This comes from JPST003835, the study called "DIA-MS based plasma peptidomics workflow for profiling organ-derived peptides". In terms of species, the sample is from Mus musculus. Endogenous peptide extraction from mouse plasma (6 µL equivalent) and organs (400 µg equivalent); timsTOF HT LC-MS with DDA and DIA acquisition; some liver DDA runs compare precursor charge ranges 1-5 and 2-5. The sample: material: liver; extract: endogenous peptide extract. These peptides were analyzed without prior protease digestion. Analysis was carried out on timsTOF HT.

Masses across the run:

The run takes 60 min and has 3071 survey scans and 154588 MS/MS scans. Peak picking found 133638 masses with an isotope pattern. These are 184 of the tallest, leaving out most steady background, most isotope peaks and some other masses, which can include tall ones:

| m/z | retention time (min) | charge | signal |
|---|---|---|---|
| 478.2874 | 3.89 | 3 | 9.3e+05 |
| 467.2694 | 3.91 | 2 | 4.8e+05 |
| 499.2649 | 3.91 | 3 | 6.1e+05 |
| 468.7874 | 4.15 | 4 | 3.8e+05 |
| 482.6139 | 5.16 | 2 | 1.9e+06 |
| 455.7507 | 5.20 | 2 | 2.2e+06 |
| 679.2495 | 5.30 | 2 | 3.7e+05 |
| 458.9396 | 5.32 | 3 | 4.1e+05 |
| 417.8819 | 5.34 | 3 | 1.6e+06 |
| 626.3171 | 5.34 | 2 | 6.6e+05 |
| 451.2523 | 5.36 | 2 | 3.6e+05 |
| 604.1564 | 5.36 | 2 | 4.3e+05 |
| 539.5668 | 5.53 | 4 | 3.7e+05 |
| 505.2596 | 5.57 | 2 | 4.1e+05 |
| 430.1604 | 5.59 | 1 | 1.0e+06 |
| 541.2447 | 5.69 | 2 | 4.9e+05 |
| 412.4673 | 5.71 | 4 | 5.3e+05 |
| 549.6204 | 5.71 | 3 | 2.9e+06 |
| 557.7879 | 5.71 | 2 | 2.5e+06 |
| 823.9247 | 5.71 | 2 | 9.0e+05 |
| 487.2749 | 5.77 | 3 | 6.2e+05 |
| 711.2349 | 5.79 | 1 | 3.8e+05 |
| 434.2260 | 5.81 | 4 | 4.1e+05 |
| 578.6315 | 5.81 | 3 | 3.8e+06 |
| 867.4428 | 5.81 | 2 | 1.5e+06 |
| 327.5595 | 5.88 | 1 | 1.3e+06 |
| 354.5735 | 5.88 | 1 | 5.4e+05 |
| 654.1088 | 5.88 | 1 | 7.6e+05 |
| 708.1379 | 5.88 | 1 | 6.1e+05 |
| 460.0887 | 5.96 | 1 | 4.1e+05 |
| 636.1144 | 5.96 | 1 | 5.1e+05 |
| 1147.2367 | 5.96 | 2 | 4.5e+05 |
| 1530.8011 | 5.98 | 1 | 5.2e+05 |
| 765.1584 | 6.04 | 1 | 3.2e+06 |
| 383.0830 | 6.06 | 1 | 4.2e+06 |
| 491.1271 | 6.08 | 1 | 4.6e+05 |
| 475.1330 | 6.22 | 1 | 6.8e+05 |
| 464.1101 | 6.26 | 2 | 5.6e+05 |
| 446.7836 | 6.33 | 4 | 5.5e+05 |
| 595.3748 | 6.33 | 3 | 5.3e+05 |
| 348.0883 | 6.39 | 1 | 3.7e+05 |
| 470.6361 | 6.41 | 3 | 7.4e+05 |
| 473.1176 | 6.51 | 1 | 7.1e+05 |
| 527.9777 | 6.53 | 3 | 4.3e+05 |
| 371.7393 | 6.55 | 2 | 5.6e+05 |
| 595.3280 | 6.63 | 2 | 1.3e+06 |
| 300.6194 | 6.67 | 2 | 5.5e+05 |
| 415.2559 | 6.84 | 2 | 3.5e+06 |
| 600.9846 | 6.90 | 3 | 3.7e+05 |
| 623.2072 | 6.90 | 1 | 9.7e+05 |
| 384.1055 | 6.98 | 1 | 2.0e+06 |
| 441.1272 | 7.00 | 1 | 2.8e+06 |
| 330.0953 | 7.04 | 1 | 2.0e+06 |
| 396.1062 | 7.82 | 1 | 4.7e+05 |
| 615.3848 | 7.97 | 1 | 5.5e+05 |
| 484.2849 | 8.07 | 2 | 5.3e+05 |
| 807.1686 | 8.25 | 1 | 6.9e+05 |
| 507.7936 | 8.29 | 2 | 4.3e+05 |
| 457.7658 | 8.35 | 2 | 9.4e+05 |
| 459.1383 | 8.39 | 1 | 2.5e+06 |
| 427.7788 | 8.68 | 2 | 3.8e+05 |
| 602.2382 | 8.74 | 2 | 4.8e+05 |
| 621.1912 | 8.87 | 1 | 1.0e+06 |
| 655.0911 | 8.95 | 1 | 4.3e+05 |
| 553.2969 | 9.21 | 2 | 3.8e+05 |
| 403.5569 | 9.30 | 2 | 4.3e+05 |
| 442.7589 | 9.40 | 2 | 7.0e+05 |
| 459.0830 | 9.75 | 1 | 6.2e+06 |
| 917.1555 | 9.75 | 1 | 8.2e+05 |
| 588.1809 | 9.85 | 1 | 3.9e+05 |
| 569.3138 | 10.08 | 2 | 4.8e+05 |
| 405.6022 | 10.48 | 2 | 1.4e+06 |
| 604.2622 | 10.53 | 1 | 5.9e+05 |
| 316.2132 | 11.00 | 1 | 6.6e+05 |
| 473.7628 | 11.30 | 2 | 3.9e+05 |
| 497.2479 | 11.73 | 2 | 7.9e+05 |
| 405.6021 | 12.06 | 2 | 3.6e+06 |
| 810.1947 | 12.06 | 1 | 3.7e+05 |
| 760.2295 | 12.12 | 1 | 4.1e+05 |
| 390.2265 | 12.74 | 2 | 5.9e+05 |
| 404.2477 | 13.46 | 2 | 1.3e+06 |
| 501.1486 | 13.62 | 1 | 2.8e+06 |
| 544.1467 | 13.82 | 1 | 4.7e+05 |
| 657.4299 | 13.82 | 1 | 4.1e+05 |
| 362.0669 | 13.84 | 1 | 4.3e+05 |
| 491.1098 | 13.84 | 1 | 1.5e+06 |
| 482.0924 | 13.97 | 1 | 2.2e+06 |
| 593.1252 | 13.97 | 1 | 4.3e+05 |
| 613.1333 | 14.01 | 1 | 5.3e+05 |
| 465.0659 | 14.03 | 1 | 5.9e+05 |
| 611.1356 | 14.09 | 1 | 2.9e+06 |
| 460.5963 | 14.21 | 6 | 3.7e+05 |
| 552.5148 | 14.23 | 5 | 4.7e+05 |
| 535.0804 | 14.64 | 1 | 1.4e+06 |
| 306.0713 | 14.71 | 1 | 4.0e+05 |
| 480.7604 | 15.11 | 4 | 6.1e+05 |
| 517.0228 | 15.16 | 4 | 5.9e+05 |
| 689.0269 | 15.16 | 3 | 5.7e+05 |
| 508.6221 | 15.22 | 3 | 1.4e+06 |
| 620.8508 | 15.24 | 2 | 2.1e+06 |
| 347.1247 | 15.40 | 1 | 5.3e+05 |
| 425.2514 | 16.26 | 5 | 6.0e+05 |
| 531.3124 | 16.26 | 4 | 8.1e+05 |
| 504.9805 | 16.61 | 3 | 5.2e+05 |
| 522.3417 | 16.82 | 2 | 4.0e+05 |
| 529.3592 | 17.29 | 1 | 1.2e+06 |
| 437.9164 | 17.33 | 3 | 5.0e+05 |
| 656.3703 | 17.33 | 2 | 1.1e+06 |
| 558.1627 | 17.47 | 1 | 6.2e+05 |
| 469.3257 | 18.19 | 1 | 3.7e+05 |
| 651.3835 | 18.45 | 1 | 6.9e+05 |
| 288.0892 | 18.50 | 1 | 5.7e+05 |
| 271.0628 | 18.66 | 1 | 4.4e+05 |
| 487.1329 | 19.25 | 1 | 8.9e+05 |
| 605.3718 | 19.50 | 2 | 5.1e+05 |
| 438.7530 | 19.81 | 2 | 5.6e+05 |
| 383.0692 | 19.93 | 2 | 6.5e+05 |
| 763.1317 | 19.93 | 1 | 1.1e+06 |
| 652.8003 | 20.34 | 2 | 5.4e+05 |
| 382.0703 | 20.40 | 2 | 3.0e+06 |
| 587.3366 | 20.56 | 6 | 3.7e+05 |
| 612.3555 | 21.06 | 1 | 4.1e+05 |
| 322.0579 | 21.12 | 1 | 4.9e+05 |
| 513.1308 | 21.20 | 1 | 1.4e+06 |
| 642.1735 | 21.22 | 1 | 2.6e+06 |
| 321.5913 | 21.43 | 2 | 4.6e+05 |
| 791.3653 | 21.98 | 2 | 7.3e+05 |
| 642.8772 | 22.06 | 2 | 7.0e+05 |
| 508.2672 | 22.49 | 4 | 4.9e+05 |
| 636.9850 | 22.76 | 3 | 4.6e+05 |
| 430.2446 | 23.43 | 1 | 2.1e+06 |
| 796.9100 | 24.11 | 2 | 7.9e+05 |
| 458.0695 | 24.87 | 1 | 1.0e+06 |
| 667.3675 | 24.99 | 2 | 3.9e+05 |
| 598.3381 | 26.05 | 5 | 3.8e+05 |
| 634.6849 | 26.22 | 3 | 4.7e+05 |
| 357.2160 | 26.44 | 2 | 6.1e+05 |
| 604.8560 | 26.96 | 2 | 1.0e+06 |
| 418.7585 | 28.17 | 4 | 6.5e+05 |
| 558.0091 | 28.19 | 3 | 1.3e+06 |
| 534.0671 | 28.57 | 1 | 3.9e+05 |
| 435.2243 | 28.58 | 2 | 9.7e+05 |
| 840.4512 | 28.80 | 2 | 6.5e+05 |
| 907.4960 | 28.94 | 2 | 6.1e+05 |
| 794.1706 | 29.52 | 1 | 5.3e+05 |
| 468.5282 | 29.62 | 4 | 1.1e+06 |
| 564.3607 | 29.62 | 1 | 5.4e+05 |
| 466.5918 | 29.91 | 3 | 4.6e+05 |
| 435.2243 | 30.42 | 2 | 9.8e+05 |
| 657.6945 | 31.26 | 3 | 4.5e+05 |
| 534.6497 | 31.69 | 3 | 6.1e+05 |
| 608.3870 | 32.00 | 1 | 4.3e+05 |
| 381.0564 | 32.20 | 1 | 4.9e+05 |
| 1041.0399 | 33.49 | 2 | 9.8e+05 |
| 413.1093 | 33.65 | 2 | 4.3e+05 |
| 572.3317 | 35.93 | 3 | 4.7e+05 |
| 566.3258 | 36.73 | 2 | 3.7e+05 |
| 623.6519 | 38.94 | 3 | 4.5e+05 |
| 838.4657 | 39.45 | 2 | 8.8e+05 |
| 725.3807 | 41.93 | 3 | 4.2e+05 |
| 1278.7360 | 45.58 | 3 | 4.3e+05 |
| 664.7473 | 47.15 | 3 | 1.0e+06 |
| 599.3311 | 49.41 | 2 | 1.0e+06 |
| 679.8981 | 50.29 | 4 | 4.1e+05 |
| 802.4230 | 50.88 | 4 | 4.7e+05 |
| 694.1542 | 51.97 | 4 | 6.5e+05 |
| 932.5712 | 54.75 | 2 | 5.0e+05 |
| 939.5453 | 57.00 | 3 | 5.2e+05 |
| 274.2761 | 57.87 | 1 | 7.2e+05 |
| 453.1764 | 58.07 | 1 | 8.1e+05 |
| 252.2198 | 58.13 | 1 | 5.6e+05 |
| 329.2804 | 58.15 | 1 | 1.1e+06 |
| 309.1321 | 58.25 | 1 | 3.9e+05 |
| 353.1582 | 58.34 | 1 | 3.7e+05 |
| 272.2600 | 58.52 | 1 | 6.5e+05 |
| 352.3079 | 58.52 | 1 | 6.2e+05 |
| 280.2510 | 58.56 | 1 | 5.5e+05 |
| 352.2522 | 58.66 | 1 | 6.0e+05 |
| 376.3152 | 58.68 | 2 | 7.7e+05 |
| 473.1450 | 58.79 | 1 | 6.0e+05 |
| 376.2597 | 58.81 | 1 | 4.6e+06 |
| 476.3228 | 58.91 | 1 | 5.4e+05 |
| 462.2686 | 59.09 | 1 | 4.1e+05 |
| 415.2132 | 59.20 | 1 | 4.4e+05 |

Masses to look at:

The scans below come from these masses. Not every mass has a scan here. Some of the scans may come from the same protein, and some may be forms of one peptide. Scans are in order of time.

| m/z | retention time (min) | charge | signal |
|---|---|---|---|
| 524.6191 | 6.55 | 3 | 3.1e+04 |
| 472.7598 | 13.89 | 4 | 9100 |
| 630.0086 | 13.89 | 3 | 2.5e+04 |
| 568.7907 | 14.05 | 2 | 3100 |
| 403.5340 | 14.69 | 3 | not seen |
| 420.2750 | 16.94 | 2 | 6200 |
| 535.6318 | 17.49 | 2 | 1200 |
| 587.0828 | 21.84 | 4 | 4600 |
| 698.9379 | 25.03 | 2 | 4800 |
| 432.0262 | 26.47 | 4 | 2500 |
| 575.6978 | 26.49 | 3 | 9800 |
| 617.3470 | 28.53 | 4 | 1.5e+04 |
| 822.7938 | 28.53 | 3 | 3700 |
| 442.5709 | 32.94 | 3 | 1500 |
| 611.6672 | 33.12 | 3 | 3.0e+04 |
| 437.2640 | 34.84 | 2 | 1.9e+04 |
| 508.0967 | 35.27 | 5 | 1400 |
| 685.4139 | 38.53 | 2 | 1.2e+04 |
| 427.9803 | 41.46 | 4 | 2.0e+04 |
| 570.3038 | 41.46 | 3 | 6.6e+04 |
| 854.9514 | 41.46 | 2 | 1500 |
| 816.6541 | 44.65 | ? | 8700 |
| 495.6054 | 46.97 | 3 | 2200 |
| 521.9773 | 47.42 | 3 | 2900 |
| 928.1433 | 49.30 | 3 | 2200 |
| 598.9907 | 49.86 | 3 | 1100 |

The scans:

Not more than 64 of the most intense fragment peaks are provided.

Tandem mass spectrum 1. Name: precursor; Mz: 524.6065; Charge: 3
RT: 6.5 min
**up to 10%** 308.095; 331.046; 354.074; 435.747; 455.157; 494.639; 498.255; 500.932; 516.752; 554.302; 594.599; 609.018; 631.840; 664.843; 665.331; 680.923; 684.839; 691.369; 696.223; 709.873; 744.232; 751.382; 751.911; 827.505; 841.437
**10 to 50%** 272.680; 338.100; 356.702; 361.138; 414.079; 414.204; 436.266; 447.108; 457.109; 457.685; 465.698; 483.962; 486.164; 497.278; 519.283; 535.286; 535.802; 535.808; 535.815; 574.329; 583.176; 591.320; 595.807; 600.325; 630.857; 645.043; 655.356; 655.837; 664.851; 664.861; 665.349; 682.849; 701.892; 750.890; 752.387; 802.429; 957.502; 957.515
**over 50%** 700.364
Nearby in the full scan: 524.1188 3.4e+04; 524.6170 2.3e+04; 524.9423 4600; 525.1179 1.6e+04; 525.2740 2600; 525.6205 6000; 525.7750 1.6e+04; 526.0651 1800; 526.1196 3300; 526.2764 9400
Assigned peaks: 497.28 y4; 554.30 y5; 655.36 y6; 435.75 y8 2+; 957.52 y9; 535.80 y10 2+; 600.33 y11 2+; 664.84 y12 2+; 700.36 y13 2+; 750.89 y14 2+; 500.93 y14 3+; 591.32 y11-H2O 2+; 655.84 y12-H2O 2+; 691.37 y13-H2O 2+
Sequence: ATAEEISSKTGNKVH
Match confidence: confident
From: 2,4-dienoyl-CoA reductase [(3E)-enoyl-CoA-producing], mitochondrial (Decr1, Q9CQ62)

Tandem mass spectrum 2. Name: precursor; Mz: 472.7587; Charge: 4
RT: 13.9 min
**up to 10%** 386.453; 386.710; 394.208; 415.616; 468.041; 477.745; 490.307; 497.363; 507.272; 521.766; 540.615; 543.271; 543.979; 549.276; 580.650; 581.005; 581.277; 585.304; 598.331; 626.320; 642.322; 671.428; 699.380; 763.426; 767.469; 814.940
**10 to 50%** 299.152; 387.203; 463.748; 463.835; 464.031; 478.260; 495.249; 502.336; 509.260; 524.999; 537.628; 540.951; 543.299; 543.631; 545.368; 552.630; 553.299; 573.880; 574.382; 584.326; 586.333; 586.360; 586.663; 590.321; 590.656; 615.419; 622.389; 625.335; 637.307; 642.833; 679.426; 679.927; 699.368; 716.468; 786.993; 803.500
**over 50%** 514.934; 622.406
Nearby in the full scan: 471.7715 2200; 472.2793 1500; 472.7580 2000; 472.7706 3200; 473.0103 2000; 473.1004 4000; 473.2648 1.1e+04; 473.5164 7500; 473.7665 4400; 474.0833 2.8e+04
Assigned peaks: 502.34 y4; 615.42 y5; 716.47 y6; 803.50 y7; 814.94 y15 2+; 543.63 y15 3+; 586.33 y16 3+; 543.27 b10 2+; 637.31 b12 2+; 514.93 b14 3+; 552.63 b15 3+; 590.32 b16 3+; 586.66 y16 3+ iso1; 590.66 b16 3+ iso1
Sequence: MKNNHSKSGTSTLRLLT
Match confidence: confident
From: Sister chromatid cohesion protein PDS5 homolog B (Pds5b, Q4VA53)

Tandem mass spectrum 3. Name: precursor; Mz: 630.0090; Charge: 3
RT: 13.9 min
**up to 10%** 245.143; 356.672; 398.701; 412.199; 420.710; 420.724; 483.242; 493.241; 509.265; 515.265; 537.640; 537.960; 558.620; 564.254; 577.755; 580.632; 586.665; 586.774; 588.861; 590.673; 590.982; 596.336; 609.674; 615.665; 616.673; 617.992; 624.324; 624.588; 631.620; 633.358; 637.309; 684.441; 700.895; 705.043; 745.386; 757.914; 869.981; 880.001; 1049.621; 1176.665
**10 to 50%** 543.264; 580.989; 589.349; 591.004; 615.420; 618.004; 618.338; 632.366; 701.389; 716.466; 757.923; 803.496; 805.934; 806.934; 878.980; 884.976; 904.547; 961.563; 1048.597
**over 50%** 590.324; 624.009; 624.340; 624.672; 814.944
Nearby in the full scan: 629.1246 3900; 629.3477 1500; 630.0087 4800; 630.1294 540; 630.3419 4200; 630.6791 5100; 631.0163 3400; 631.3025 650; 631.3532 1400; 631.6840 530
Same neutral mass as scan 2, at another charge and at about the same time. Shared peaks include scan 2's b10 2+, b12 2+, y5, y6, y7 and y15 2+.
Assigned peaks: 615.42 y5; 716.47 y6; 803.50 y7; 904.55 y8; 961.56 y9; 1048.60 y10; 588.86 y11 2+; 632.37 y12 2+; 700.90 y13 2+; 757.91 y14 2+; 814.94 y15 2+; 878.98 y16 2+; 420.71 b7 2+; 543.26 b10 2+; 586.77 b11 2+; 637.31 b12 2+; 884.98 b16 2+; 805.93 y15-H2O 2+; 869.98 y16-H2O 2+; 412.20 b7-NH3 2+; 624.01 precursor-H2O 3+; 624.32 precursor-NH3 3+; 624.34 precursor-H2O 3+ iso1; 624.67 precursor-H2O 3+ iso2
Sequence: MKNNHSKSGTSTLRLLT
Match confidence: confident
From: Sister chromatid cohesion protein PDS5 homolog B (Pds5b, Q4VA53)

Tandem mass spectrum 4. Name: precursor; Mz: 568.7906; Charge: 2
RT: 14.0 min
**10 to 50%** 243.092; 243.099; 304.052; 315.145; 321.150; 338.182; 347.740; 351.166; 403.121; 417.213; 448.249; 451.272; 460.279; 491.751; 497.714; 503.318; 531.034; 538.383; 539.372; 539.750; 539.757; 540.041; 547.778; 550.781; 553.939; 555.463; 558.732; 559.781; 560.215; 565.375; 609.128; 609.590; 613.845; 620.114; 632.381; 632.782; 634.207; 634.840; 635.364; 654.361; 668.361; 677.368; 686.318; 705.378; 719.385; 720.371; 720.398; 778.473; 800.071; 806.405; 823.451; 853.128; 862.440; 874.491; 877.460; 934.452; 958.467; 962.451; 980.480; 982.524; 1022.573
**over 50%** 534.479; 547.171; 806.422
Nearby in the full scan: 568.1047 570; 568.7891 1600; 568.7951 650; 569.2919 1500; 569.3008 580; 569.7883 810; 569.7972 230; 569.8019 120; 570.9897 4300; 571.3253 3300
Assigned peaks: 338.18 y2; 451.27 y3; 823.45 y6; 243.10 b2; 686.32 b6; 962.45 b8; 719.39 y5-NH3; 806.42 y6-NH3; 877.46 y7-NH3; 559.78 precursor-H2O 2+
Sequence: (ac)-AEASERLYR
Match confidence: confident
From: Poly [ADP-ribose] polymerase 1 (Parp1, P11103)

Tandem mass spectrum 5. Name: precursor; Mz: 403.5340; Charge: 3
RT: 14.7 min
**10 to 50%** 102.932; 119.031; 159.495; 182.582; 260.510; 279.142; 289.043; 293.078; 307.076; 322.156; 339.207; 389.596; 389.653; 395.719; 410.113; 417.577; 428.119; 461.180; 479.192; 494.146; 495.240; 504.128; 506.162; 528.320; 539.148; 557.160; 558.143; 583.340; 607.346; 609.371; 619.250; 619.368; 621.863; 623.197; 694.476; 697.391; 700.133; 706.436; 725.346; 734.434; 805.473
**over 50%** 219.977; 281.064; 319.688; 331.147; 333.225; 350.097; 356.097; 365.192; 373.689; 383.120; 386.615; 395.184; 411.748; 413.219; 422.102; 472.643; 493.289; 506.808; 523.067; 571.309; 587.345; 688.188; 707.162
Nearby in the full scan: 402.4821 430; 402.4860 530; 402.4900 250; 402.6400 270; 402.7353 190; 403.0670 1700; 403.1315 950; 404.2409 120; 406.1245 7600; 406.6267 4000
Assigned peaks: -
Sequence: none found

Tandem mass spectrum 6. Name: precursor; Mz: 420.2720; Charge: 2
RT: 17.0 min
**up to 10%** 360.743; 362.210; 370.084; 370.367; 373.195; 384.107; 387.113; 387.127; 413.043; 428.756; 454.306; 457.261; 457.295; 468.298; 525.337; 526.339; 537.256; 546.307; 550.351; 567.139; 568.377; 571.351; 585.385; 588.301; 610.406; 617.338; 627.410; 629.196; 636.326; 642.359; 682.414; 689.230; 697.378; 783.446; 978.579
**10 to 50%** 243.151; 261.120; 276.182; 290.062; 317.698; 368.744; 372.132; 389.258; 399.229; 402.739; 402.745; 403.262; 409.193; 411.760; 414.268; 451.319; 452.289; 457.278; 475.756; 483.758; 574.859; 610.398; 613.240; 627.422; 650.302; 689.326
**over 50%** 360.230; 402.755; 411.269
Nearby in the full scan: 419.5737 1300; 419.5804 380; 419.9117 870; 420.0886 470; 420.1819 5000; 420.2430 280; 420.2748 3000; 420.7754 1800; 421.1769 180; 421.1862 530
Assigned peaks: -
Sequence: unassigned

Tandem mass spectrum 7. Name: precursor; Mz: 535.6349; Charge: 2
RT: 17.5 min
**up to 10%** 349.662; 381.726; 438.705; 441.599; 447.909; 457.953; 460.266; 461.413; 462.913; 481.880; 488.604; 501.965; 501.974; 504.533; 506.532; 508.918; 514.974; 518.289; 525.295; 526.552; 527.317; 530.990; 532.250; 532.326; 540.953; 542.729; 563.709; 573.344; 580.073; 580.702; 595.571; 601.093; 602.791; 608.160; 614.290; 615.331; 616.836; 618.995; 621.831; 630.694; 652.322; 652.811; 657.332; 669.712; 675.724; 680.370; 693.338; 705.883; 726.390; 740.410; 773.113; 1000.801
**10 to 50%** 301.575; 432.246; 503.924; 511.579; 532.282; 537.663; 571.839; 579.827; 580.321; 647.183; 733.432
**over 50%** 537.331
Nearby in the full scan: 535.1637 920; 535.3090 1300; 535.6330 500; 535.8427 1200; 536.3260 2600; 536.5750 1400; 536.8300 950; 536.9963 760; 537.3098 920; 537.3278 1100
Assigned peaks: -
Sequence: unknown

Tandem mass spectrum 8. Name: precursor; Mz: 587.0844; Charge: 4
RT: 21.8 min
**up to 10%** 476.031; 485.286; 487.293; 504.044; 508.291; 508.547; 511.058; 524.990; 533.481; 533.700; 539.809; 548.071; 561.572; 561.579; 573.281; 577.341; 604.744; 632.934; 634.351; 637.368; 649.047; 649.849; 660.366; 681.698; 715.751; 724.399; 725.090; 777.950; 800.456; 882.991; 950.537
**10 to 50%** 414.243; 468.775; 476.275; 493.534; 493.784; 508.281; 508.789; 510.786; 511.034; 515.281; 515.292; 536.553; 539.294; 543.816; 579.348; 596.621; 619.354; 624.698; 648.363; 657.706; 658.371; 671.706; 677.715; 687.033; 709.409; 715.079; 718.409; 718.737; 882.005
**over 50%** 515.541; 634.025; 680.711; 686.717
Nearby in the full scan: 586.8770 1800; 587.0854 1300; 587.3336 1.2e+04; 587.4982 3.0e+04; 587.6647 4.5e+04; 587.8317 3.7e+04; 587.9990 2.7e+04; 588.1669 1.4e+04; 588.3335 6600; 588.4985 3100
Assigned peaks: 515.29 y10 2+; 709.41 y13 2+; 414.24 b7 2+; 577.34 b10 2+; 882.01 b15 2+; 950.54 b16 2+; 634.03 b16 3+; 657.71 b17 3+; 686.72 b18 3+; 724.40 b19 3+
Sequence: ALKSRRDTPKYGLIYHASLVG
Match confidence: confident
From: Nucleolar protein 58 (Nop58, Q6DFW4)

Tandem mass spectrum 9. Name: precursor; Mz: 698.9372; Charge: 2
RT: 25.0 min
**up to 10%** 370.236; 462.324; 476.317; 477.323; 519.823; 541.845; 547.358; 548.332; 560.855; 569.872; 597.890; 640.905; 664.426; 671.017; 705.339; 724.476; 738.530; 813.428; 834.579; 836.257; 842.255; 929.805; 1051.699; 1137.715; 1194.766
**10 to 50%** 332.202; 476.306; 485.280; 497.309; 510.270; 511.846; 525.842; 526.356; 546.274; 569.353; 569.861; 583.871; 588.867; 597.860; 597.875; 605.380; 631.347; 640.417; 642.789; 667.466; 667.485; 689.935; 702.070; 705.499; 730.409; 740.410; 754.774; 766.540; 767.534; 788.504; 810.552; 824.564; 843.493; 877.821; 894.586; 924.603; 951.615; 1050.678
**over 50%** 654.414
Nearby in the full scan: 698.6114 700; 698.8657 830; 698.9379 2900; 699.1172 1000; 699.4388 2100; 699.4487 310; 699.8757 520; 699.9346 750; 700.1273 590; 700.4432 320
Assigned peaks: 631.35 y8; 730.41 y9; 843.49 y10; 667.47 b6; 766.54 b7; 894.59 b9; 951.62 b10; 476.31 b10 2+; 1050.68 b11; 525.84 b11 2+; 1137.72 b12; 569.35 b12 2+; 597.88 b13 2+; 654.41 b14 2+; 485.28 y6-H2O; 560.86 b12-NH3 2+; 588.87 b13-H2O 2+; 689.94 precursor-H2O 2+
Sequence: VKRVAIVGAGVSGLA
Match confidence: confident
From: Flavin-containing monooxygenase 1 (Fmo1, P50285)

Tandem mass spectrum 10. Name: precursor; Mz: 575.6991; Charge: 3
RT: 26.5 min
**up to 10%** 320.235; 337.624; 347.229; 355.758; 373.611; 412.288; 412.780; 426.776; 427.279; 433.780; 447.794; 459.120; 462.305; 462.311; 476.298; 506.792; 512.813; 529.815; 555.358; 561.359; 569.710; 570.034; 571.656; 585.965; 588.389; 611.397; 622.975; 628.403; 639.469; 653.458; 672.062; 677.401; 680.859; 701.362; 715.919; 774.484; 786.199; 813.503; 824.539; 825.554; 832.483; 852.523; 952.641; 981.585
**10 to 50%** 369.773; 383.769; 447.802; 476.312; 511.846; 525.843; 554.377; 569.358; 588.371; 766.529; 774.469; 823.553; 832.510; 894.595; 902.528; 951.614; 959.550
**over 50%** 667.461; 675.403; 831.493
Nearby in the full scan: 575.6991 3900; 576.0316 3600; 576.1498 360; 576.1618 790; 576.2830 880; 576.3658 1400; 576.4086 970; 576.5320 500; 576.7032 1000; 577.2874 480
Against scan 9, this peptide measures about 328.22 Da heavier. Shared peaks include scan 9's b6, b7, b9, b10, b10 2+, b11 2+ and b12 2+. Moved by the same mass: scan 9's y8 to 959.55 (y11 here).
Assigned peaks: 347.23 y3; 588.37 y6; 675.40 y7; 774.47 y8; 831.49 y9; 902.53 y10; 959.55 y11; 529.82 y12 2+; 813.50 y17 2+; 554.38 b5; 667.46 b6; 766.53 b7; 383.77 b7 2+; 823.55 b8; 894.60 b9; 447.79 b9 2+; 951.61 b10; 476.31 b10 2+; 525.84 b11 2+; 569.36 b12 2+; 639.47 a6
Sequence: VKRVAIVGAGVSGLASIK
Match confidence: confident
From: Flavin-containing monooxygenase 1 (Fmo1, P50285)

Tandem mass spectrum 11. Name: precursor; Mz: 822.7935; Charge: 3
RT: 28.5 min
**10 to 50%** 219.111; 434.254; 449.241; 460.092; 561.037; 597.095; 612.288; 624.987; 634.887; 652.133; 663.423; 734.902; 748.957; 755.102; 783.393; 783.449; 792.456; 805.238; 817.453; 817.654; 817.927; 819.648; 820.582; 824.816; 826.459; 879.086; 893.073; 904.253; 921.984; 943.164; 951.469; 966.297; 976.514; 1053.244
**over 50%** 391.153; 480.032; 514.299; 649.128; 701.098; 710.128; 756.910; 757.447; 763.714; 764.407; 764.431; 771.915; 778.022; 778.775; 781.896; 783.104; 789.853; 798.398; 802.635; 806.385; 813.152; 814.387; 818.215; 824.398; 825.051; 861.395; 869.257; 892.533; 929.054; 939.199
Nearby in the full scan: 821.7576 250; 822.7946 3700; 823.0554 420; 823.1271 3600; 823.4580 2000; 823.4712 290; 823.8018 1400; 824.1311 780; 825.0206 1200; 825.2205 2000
Assigned peaks: 449.24 y5; 612.29 y6; 514.30 b9 2+; 634.89 b11 2+; 748.96 b13 2+; 792.46 b14 2+; 892.53 b16 2+; 783.45 b14-H2O 2+
Sequence: RELTKALNTKLDLSSLAYSGKGT
Match confidence: fairly confident
From: Frataxin, mitochondrial (Fxn, O35943)

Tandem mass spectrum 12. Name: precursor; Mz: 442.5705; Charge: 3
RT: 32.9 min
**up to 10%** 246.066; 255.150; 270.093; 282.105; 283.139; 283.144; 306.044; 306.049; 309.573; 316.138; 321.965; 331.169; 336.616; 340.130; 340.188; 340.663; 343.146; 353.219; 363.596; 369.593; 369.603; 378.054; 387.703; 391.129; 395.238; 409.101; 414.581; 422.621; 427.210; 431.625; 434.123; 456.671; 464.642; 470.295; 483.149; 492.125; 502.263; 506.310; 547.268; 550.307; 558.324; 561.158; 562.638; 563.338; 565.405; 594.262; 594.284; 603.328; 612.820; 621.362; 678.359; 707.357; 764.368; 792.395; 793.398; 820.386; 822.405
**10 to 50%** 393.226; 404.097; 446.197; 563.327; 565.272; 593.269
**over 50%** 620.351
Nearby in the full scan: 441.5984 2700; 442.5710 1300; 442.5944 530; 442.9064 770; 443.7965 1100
Assigned peaks: 393.23 y3; 506.31 y4; 563.33 y5; 620.35 y6; 331.17 b3; 446.20 b4; 593.27 b5; 820.39 b8; 603.33 y6-NH3; 565.27 a5; 792.40 a8
Sequence: SSRDFLGGLAFR
Match confidence: confident
From: Phenylalanine-4-hydroxylase (Pah, P16331)

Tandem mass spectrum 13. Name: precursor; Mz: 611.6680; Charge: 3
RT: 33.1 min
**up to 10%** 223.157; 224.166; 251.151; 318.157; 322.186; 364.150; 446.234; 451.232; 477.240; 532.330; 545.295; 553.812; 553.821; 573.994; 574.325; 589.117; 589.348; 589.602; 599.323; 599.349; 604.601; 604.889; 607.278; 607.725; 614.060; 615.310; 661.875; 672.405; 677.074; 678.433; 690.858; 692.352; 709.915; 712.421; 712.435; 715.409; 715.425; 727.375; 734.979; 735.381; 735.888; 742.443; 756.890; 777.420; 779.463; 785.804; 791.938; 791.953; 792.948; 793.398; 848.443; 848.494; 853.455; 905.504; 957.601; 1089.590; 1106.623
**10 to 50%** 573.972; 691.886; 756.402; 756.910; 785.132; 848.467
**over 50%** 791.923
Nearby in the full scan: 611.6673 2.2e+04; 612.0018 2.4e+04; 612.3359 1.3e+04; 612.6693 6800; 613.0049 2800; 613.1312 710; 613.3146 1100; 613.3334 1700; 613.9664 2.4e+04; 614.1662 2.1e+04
Assigned peaks: 532.33 y4; 1106.62 y9; 553.81 y9 2+; 691.89 y11 2+; 756.40 y12 2+; 791.92 y13 2+; 848.47 y14 2+; 251.15 b2; 322.19 b3; 451.23 b4; 727.38 b6; 742.44 y6-NH3; 905.50 y7-NH3; 1089.59 y9-NH3; 545.30 y9-NH3 2+; 690.86 b12-H2O 2+; 223.16 a2; 364.15 int. AEY; 756.91 y12 2+ iso1
Sequence: HIAEYLPSYARPRFL
Match confidence: fairly confident
From: Long-chain fatty acid transport protein 2 (Slc27a2, O35488)

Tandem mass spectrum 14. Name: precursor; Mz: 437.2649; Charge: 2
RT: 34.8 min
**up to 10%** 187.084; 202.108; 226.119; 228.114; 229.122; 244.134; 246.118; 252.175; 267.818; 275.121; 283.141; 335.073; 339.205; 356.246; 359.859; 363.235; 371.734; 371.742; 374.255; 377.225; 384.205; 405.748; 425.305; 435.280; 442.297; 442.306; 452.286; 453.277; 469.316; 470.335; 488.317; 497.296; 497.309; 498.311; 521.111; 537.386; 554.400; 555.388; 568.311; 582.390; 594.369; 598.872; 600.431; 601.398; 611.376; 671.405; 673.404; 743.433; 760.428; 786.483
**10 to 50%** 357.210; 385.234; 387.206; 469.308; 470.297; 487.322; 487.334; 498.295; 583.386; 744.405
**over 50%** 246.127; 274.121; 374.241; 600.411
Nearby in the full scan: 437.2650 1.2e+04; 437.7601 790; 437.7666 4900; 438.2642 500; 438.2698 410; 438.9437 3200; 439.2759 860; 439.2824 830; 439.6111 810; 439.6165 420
Assigned peaks: 374.24 y3; 487.32 y4; 600.41 y5; 786.48 y6; 274.12 b2; 387.21 b3; 229.12 y2-NH3; 357.21 y3-NH3; 469.32 y4-H2O; 470.30 y4-NH3; 583.39 y5-NH3; 385.23 y6-NH3 2+; 246.13 a2
Sequence: SWLIKNL
Match confidence: leaning

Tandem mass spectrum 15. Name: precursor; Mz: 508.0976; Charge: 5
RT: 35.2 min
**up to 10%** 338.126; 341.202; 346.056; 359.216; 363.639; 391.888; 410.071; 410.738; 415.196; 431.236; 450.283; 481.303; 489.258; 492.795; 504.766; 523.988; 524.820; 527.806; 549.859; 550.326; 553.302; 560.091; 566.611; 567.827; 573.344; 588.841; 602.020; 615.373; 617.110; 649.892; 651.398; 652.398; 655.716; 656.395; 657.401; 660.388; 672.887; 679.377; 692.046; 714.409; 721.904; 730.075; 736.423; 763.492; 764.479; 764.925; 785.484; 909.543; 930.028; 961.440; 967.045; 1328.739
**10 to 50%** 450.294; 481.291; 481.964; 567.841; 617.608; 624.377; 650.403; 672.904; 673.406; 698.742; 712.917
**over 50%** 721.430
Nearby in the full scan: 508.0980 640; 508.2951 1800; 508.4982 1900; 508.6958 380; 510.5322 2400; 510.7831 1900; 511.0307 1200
Assigned peaks: 450.28 y3; 650.40 y5; 763.49 y6; 567.84 y9 2+; 624.38 y10 2+; 672.90 y11 2+; 721.43 y12 2+; 481.29 y12 3+; 785.48 y13 2+; 523.99 y13 3+; 909.54 y15 2+; 655.72 y16 3+; 615.37 y10-H2O 2+; 712.92 y12-NH3 2+; 679.38 int. PPINEK
Sequence: ALMQKFTFKPPINEKLSLKFR
Match confidence: confident
From: Cytochrome P450 2J5 (Cyp2j5, O54749)

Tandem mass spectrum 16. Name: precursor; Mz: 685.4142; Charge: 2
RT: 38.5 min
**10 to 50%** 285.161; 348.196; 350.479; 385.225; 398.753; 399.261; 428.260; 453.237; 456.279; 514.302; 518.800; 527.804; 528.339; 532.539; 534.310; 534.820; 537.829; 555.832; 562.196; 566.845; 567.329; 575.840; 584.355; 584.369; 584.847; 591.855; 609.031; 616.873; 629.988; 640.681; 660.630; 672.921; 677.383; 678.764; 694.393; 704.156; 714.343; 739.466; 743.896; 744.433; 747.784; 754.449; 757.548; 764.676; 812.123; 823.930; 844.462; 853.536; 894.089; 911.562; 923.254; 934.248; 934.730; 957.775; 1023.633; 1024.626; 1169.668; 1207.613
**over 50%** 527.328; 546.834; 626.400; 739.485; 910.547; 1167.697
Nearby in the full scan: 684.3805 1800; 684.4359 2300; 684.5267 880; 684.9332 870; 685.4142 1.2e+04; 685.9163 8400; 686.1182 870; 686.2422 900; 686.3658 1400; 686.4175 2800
Assigned peaks: 744.43 y9; 527.33 b5; 626.40 b6; 739.49 b7; 398.75 b8 2+; 853.54 b9; 910.55 b10; 1023.63 b11; 555.83 b12 2+; 1167.70 b13; 584.36 b13 2+; 546.83 b12-H2O 2+; 575.84 b13-NH3 2+
Sequence: GRTVIVLGGGISGLA
Match confidence: confident
From: Protoporphyrinogen oxidase (Ppox, P51175)

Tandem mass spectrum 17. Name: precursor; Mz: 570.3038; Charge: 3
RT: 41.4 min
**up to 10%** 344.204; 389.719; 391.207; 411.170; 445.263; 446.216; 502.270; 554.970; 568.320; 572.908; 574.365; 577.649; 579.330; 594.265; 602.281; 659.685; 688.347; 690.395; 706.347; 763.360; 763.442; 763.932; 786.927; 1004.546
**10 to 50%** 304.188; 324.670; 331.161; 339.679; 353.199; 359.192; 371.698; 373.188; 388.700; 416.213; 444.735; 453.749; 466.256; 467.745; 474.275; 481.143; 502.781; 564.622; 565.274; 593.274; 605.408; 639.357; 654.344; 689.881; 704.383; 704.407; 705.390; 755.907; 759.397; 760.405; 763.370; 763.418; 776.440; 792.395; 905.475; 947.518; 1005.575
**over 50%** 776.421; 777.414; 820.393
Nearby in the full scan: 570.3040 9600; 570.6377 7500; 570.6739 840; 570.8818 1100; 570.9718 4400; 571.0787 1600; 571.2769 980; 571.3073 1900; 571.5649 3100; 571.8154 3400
Relative to scan 12, this peptide measures about 383.20 Da heavier. Shared peaks include that scan's b5 and b8. Moved by the same mass: that scan's y3 to 776.42 (y6 here).
Assigned peaks: 705.39 y5; 353.20 y5 2+; 776.42 y6; 445.26 y7 2+; 502.27 y9 2+; 689.88 y12 2+; 593.27 b5; 706.35 b6; 763.37 b7; 820.39 b8; 654.34 b12 2+; 777.41 b14 2+; 759.40 y6-NH3; 688.35 b6-H2O; 373.19 b7-H2O 2+; 565.27 a5; 792.40 a8; 564.62 precursor-NH3 3+
Sequence: SSRDFLGGLAFRVFH
Match confidence: confident
From: Phenylalanine-4-hydroxylase (Pah, P16331)

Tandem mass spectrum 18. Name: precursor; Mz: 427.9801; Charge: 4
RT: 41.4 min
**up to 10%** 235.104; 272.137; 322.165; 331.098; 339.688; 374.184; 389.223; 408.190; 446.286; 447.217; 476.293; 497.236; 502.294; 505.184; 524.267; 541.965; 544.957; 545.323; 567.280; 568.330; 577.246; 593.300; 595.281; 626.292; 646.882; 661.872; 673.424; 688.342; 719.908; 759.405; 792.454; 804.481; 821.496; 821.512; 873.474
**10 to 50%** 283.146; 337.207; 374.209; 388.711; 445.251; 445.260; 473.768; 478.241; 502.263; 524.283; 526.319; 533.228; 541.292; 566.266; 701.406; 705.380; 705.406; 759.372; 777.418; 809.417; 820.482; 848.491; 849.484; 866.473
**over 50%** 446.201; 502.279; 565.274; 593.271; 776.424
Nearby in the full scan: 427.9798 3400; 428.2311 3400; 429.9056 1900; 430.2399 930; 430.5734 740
The same neutral mass as scan 17, at another charge and at about the same time. Recurring here: that scan's b5, b14 2+, y5, y6, y7 2+ and y9 2+.
Assigned peaks: 705.38 y5; 776.42 y6; 445.26 y7 2+; 473.77 y8 2+; 502.28 y9 2+; 541.29 y14 3+; 446.20 b4; 593.27 b5; 777.42 b14 2+; 688.34 b6-H2O; 565.27 a5; 272.14 int. RD; 389.22 int. GLAF
Sequence: SSRDFLGGLAFRVFH
Match confidence: confident
From: Phenylalanine-4-hydroxylase (Pah, P16331)

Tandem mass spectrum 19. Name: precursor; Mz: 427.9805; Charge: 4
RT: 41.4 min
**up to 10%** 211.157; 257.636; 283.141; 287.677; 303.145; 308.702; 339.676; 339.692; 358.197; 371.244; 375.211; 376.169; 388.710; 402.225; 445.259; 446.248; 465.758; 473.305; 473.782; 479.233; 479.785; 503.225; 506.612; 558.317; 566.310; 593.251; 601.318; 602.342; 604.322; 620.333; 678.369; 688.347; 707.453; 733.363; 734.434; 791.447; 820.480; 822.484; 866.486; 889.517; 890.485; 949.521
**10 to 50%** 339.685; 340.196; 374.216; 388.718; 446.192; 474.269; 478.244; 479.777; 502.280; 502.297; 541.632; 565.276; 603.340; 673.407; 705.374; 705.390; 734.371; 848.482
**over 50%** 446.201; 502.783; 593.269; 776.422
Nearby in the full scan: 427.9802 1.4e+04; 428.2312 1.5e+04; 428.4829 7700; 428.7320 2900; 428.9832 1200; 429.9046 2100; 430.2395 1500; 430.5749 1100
The same precursor as scan 18 and at about the same time. The peaks in common include that scan's b4, b5, y5, y6, y7 2+ and y9 2+.
Assigned peaks: 303.15 y2; 558.32 y4; 705.39 y5; 776.42 y6; 388.71 y6 2+; 889.52 y7; 445.26 y7 2+; 502.28 y9 2+; 446.20 b4; 593.27 b5; 688.35 b6-H2O; 565.28 a5
Sequence: SSRDFLGGLAFRVFH
Match confidence: confident
From: Phenylalanine-4-hydroxylase (Pah, P16331)

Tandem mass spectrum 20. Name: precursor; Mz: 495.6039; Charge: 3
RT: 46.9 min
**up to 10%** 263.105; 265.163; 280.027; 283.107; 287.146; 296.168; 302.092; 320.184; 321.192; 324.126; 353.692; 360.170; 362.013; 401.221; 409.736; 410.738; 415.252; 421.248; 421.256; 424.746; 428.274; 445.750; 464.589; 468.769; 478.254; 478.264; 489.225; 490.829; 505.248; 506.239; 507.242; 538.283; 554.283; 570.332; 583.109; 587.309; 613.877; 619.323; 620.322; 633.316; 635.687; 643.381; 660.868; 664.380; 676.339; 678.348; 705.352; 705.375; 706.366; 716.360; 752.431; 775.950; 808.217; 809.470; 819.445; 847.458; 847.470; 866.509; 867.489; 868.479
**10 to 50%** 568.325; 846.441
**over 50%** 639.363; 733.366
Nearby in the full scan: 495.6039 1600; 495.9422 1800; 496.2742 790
Assigned peaks: 421.26 y3; 568.33 y4; 639.36 y5; 320.18 y5 2+; 809.47 y7; 506.24 b4; 619.32 b5; 676.34 b6; 733.37 b7; 846.44 b8; 263.11 int. DF
Sequence: SRDFLGGLAFRVF
Match confidence: confident
From: Phenylalanine-4-hydroxylase (Pah, P16331)

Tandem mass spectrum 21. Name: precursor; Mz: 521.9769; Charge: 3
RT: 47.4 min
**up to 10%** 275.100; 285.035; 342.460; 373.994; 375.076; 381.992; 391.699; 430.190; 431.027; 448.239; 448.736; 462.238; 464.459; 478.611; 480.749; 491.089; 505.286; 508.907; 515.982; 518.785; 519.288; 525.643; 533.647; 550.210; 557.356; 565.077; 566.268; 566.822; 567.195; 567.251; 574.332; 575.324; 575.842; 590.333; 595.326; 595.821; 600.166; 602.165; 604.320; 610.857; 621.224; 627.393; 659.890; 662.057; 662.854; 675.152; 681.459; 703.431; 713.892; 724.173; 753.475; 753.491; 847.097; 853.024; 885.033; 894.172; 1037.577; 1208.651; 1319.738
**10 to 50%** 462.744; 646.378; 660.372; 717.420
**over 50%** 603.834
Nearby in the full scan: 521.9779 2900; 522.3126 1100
Assigned peaks: 430.19 b4; 567.25 b5; 462.24 b8 2+; 518.79 b9 2+; 575.32 b10 2+; 603.83 b11 2+; 1319.74 b12; 660.37 b12 2+; 595.33 b11-NH3 2+; 515.98 precursor-H2O 3+; 519.29 b9 2+ iso1
Sequence: AEQTHRSILLGLLL
Match confidence: confident
From: Protoporphyrinogen oxidase (Ppox, P51175)

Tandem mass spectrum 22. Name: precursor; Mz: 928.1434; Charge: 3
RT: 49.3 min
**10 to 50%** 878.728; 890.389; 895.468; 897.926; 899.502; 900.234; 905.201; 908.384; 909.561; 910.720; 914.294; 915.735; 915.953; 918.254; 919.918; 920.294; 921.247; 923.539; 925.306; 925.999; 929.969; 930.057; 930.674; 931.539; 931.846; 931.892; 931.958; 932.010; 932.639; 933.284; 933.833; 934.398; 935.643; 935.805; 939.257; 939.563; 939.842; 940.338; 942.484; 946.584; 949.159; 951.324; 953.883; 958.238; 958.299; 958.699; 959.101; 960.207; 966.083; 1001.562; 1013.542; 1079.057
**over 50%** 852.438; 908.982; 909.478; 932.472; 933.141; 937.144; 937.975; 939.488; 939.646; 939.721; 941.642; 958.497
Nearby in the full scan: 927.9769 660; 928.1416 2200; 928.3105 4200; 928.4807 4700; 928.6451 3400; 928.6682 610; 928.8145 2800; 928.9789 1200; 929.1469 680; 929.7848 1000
Assigned peaks: -
Sequence: unidentified

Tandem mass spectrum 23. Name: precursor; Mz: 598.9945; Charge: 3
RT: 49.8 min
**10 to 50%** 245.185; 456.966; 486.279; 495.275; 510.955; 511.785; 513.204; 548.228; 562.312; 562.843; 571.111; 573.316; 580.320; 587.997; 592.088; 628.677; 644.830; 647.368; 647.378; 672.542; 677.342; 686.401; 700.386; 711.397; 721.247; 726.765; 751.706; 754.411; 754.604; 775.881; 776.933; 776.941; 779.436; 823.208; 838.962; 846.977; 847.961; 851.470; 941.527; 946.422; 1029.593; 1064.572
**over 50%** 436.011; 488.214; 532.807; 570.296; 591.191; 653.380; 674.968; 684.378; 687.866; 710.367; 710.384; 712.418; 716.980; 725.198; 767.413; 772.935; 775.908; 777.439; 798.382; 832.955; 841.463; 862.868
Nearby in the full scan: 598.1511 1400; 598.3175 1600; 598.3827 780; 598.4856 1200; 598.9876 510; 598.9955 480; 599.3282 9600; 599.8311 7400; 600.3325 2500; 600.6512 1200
Assigned peaks: 245.19 y2; 562.84 y9 2+; 712.42 y12 2+; 776.94 y13 2+; 841.46 y14 2+; 710.38 b12 2+; 775.91 b13 2+; 832.96 y14-NH3 2+; 644.83 b11-H2O 2+
Sequence: (ac)-AEEEVAKLEKHLMLL
Match confidence: fairly confident
From: Rabankyrin-5 (Ankfy1, Q810B6)

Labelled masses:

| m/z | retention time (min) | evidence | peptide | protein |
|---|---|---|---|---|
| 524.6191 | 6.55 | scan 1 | ATAEEISSKTGNKVH | Decr1 |
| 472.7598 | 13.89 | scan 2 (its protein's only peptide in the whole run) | MKNNHSKSGTSTLRLLT | Pds5b (rests on one peptide) |
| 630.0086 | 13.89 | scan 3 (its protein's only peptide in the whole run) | MKNNHSKSGTSTLRLLT | Pds5b (rests on one peptide) |
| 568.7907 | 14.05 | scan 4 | (ac)-AEASERLYR | Parp1 |
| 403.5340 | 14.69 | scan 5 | not assigned | - |
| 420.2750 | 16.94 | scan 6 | not assigned | - |
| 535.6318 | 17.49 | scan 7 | not assigned | - |
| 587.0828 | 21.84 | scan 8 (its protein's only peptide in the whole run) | ALKSRRDTPKYGLIYHASLVG | Nop58 (rests on one peptide) |
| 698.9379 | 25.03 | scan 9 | VKRVAIVGAGVSGLA | Fmo1 |
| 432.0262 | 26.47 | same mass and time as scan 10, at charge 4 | VKRVAIVGAGVSGLASIK | Fmo1 |
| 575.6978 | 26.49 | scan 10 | VKRVAIVGAGVSGLASIK | Fmo1 |
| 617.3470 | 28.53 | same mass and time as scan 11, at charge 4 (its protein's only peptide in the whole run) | RELTKALNTKLDLSSLAYSGKGT | Fxn (rests on one peptide) |
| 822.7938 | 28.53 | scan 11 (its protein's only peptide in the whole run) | RELTKALNTKLDLSSLAYSGKGT | Fxn (rests on one peptide) |
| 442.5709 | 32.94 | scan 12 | SSRDFLGGLAFR | Pah |
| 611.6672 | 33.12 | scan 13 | HIAEYLPSYARPRFL | Slc27a2 |
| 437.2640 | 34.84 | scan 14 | SWLIKNL (uncertain) | - |
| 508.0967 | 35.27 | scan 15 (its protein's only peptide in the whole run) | ALMQKFTFKPPINEKLSLKFR | Cyp2j5 (rests on one peptide) |
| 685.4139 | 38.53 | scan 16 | GRTVIVLGGGISGLA | Ppox |
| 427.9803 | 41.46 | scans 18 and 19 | SSRDFLGGLAFRVFH | Pah |
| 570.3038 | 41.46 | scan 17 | SSRDFLGGLAFRVFH | Pah |
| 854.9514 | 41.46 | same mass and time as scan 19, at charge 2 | SSRDFLGGLAFRVFH | Pah |
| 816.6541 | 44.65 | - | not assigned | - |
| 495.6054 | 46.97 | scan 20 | SRDFLGGLAFRVF | Pah |
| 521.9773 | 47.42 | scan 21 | AEQTHRSILLGLLL | Ppox |
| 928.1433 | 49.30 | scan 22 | not assigned | - |
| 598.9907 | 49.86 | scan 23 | (ac)-AEEEVAKLEKHLMLL | Ankfy1 |

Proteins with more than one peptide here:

- Scans 9 and 10: 2 peptides of Flavin-containing monooxygenase 1 (Fmo1, P50285). These scans cover residues 2-19 of its 532 residues.
- Scans 12, 17, 18, 19 and 20: 3 peptides of Phenylalanine-4-hydroxylase (Pah, P16331). These scans cover residues 250-264 of its 453 residues.
- Scans 16 and 21: 2 peptides of Protoporphyrinogen oxidase (Ppox, P51175). These scans cover residues 2-16 and 190-203 of its 477 residues.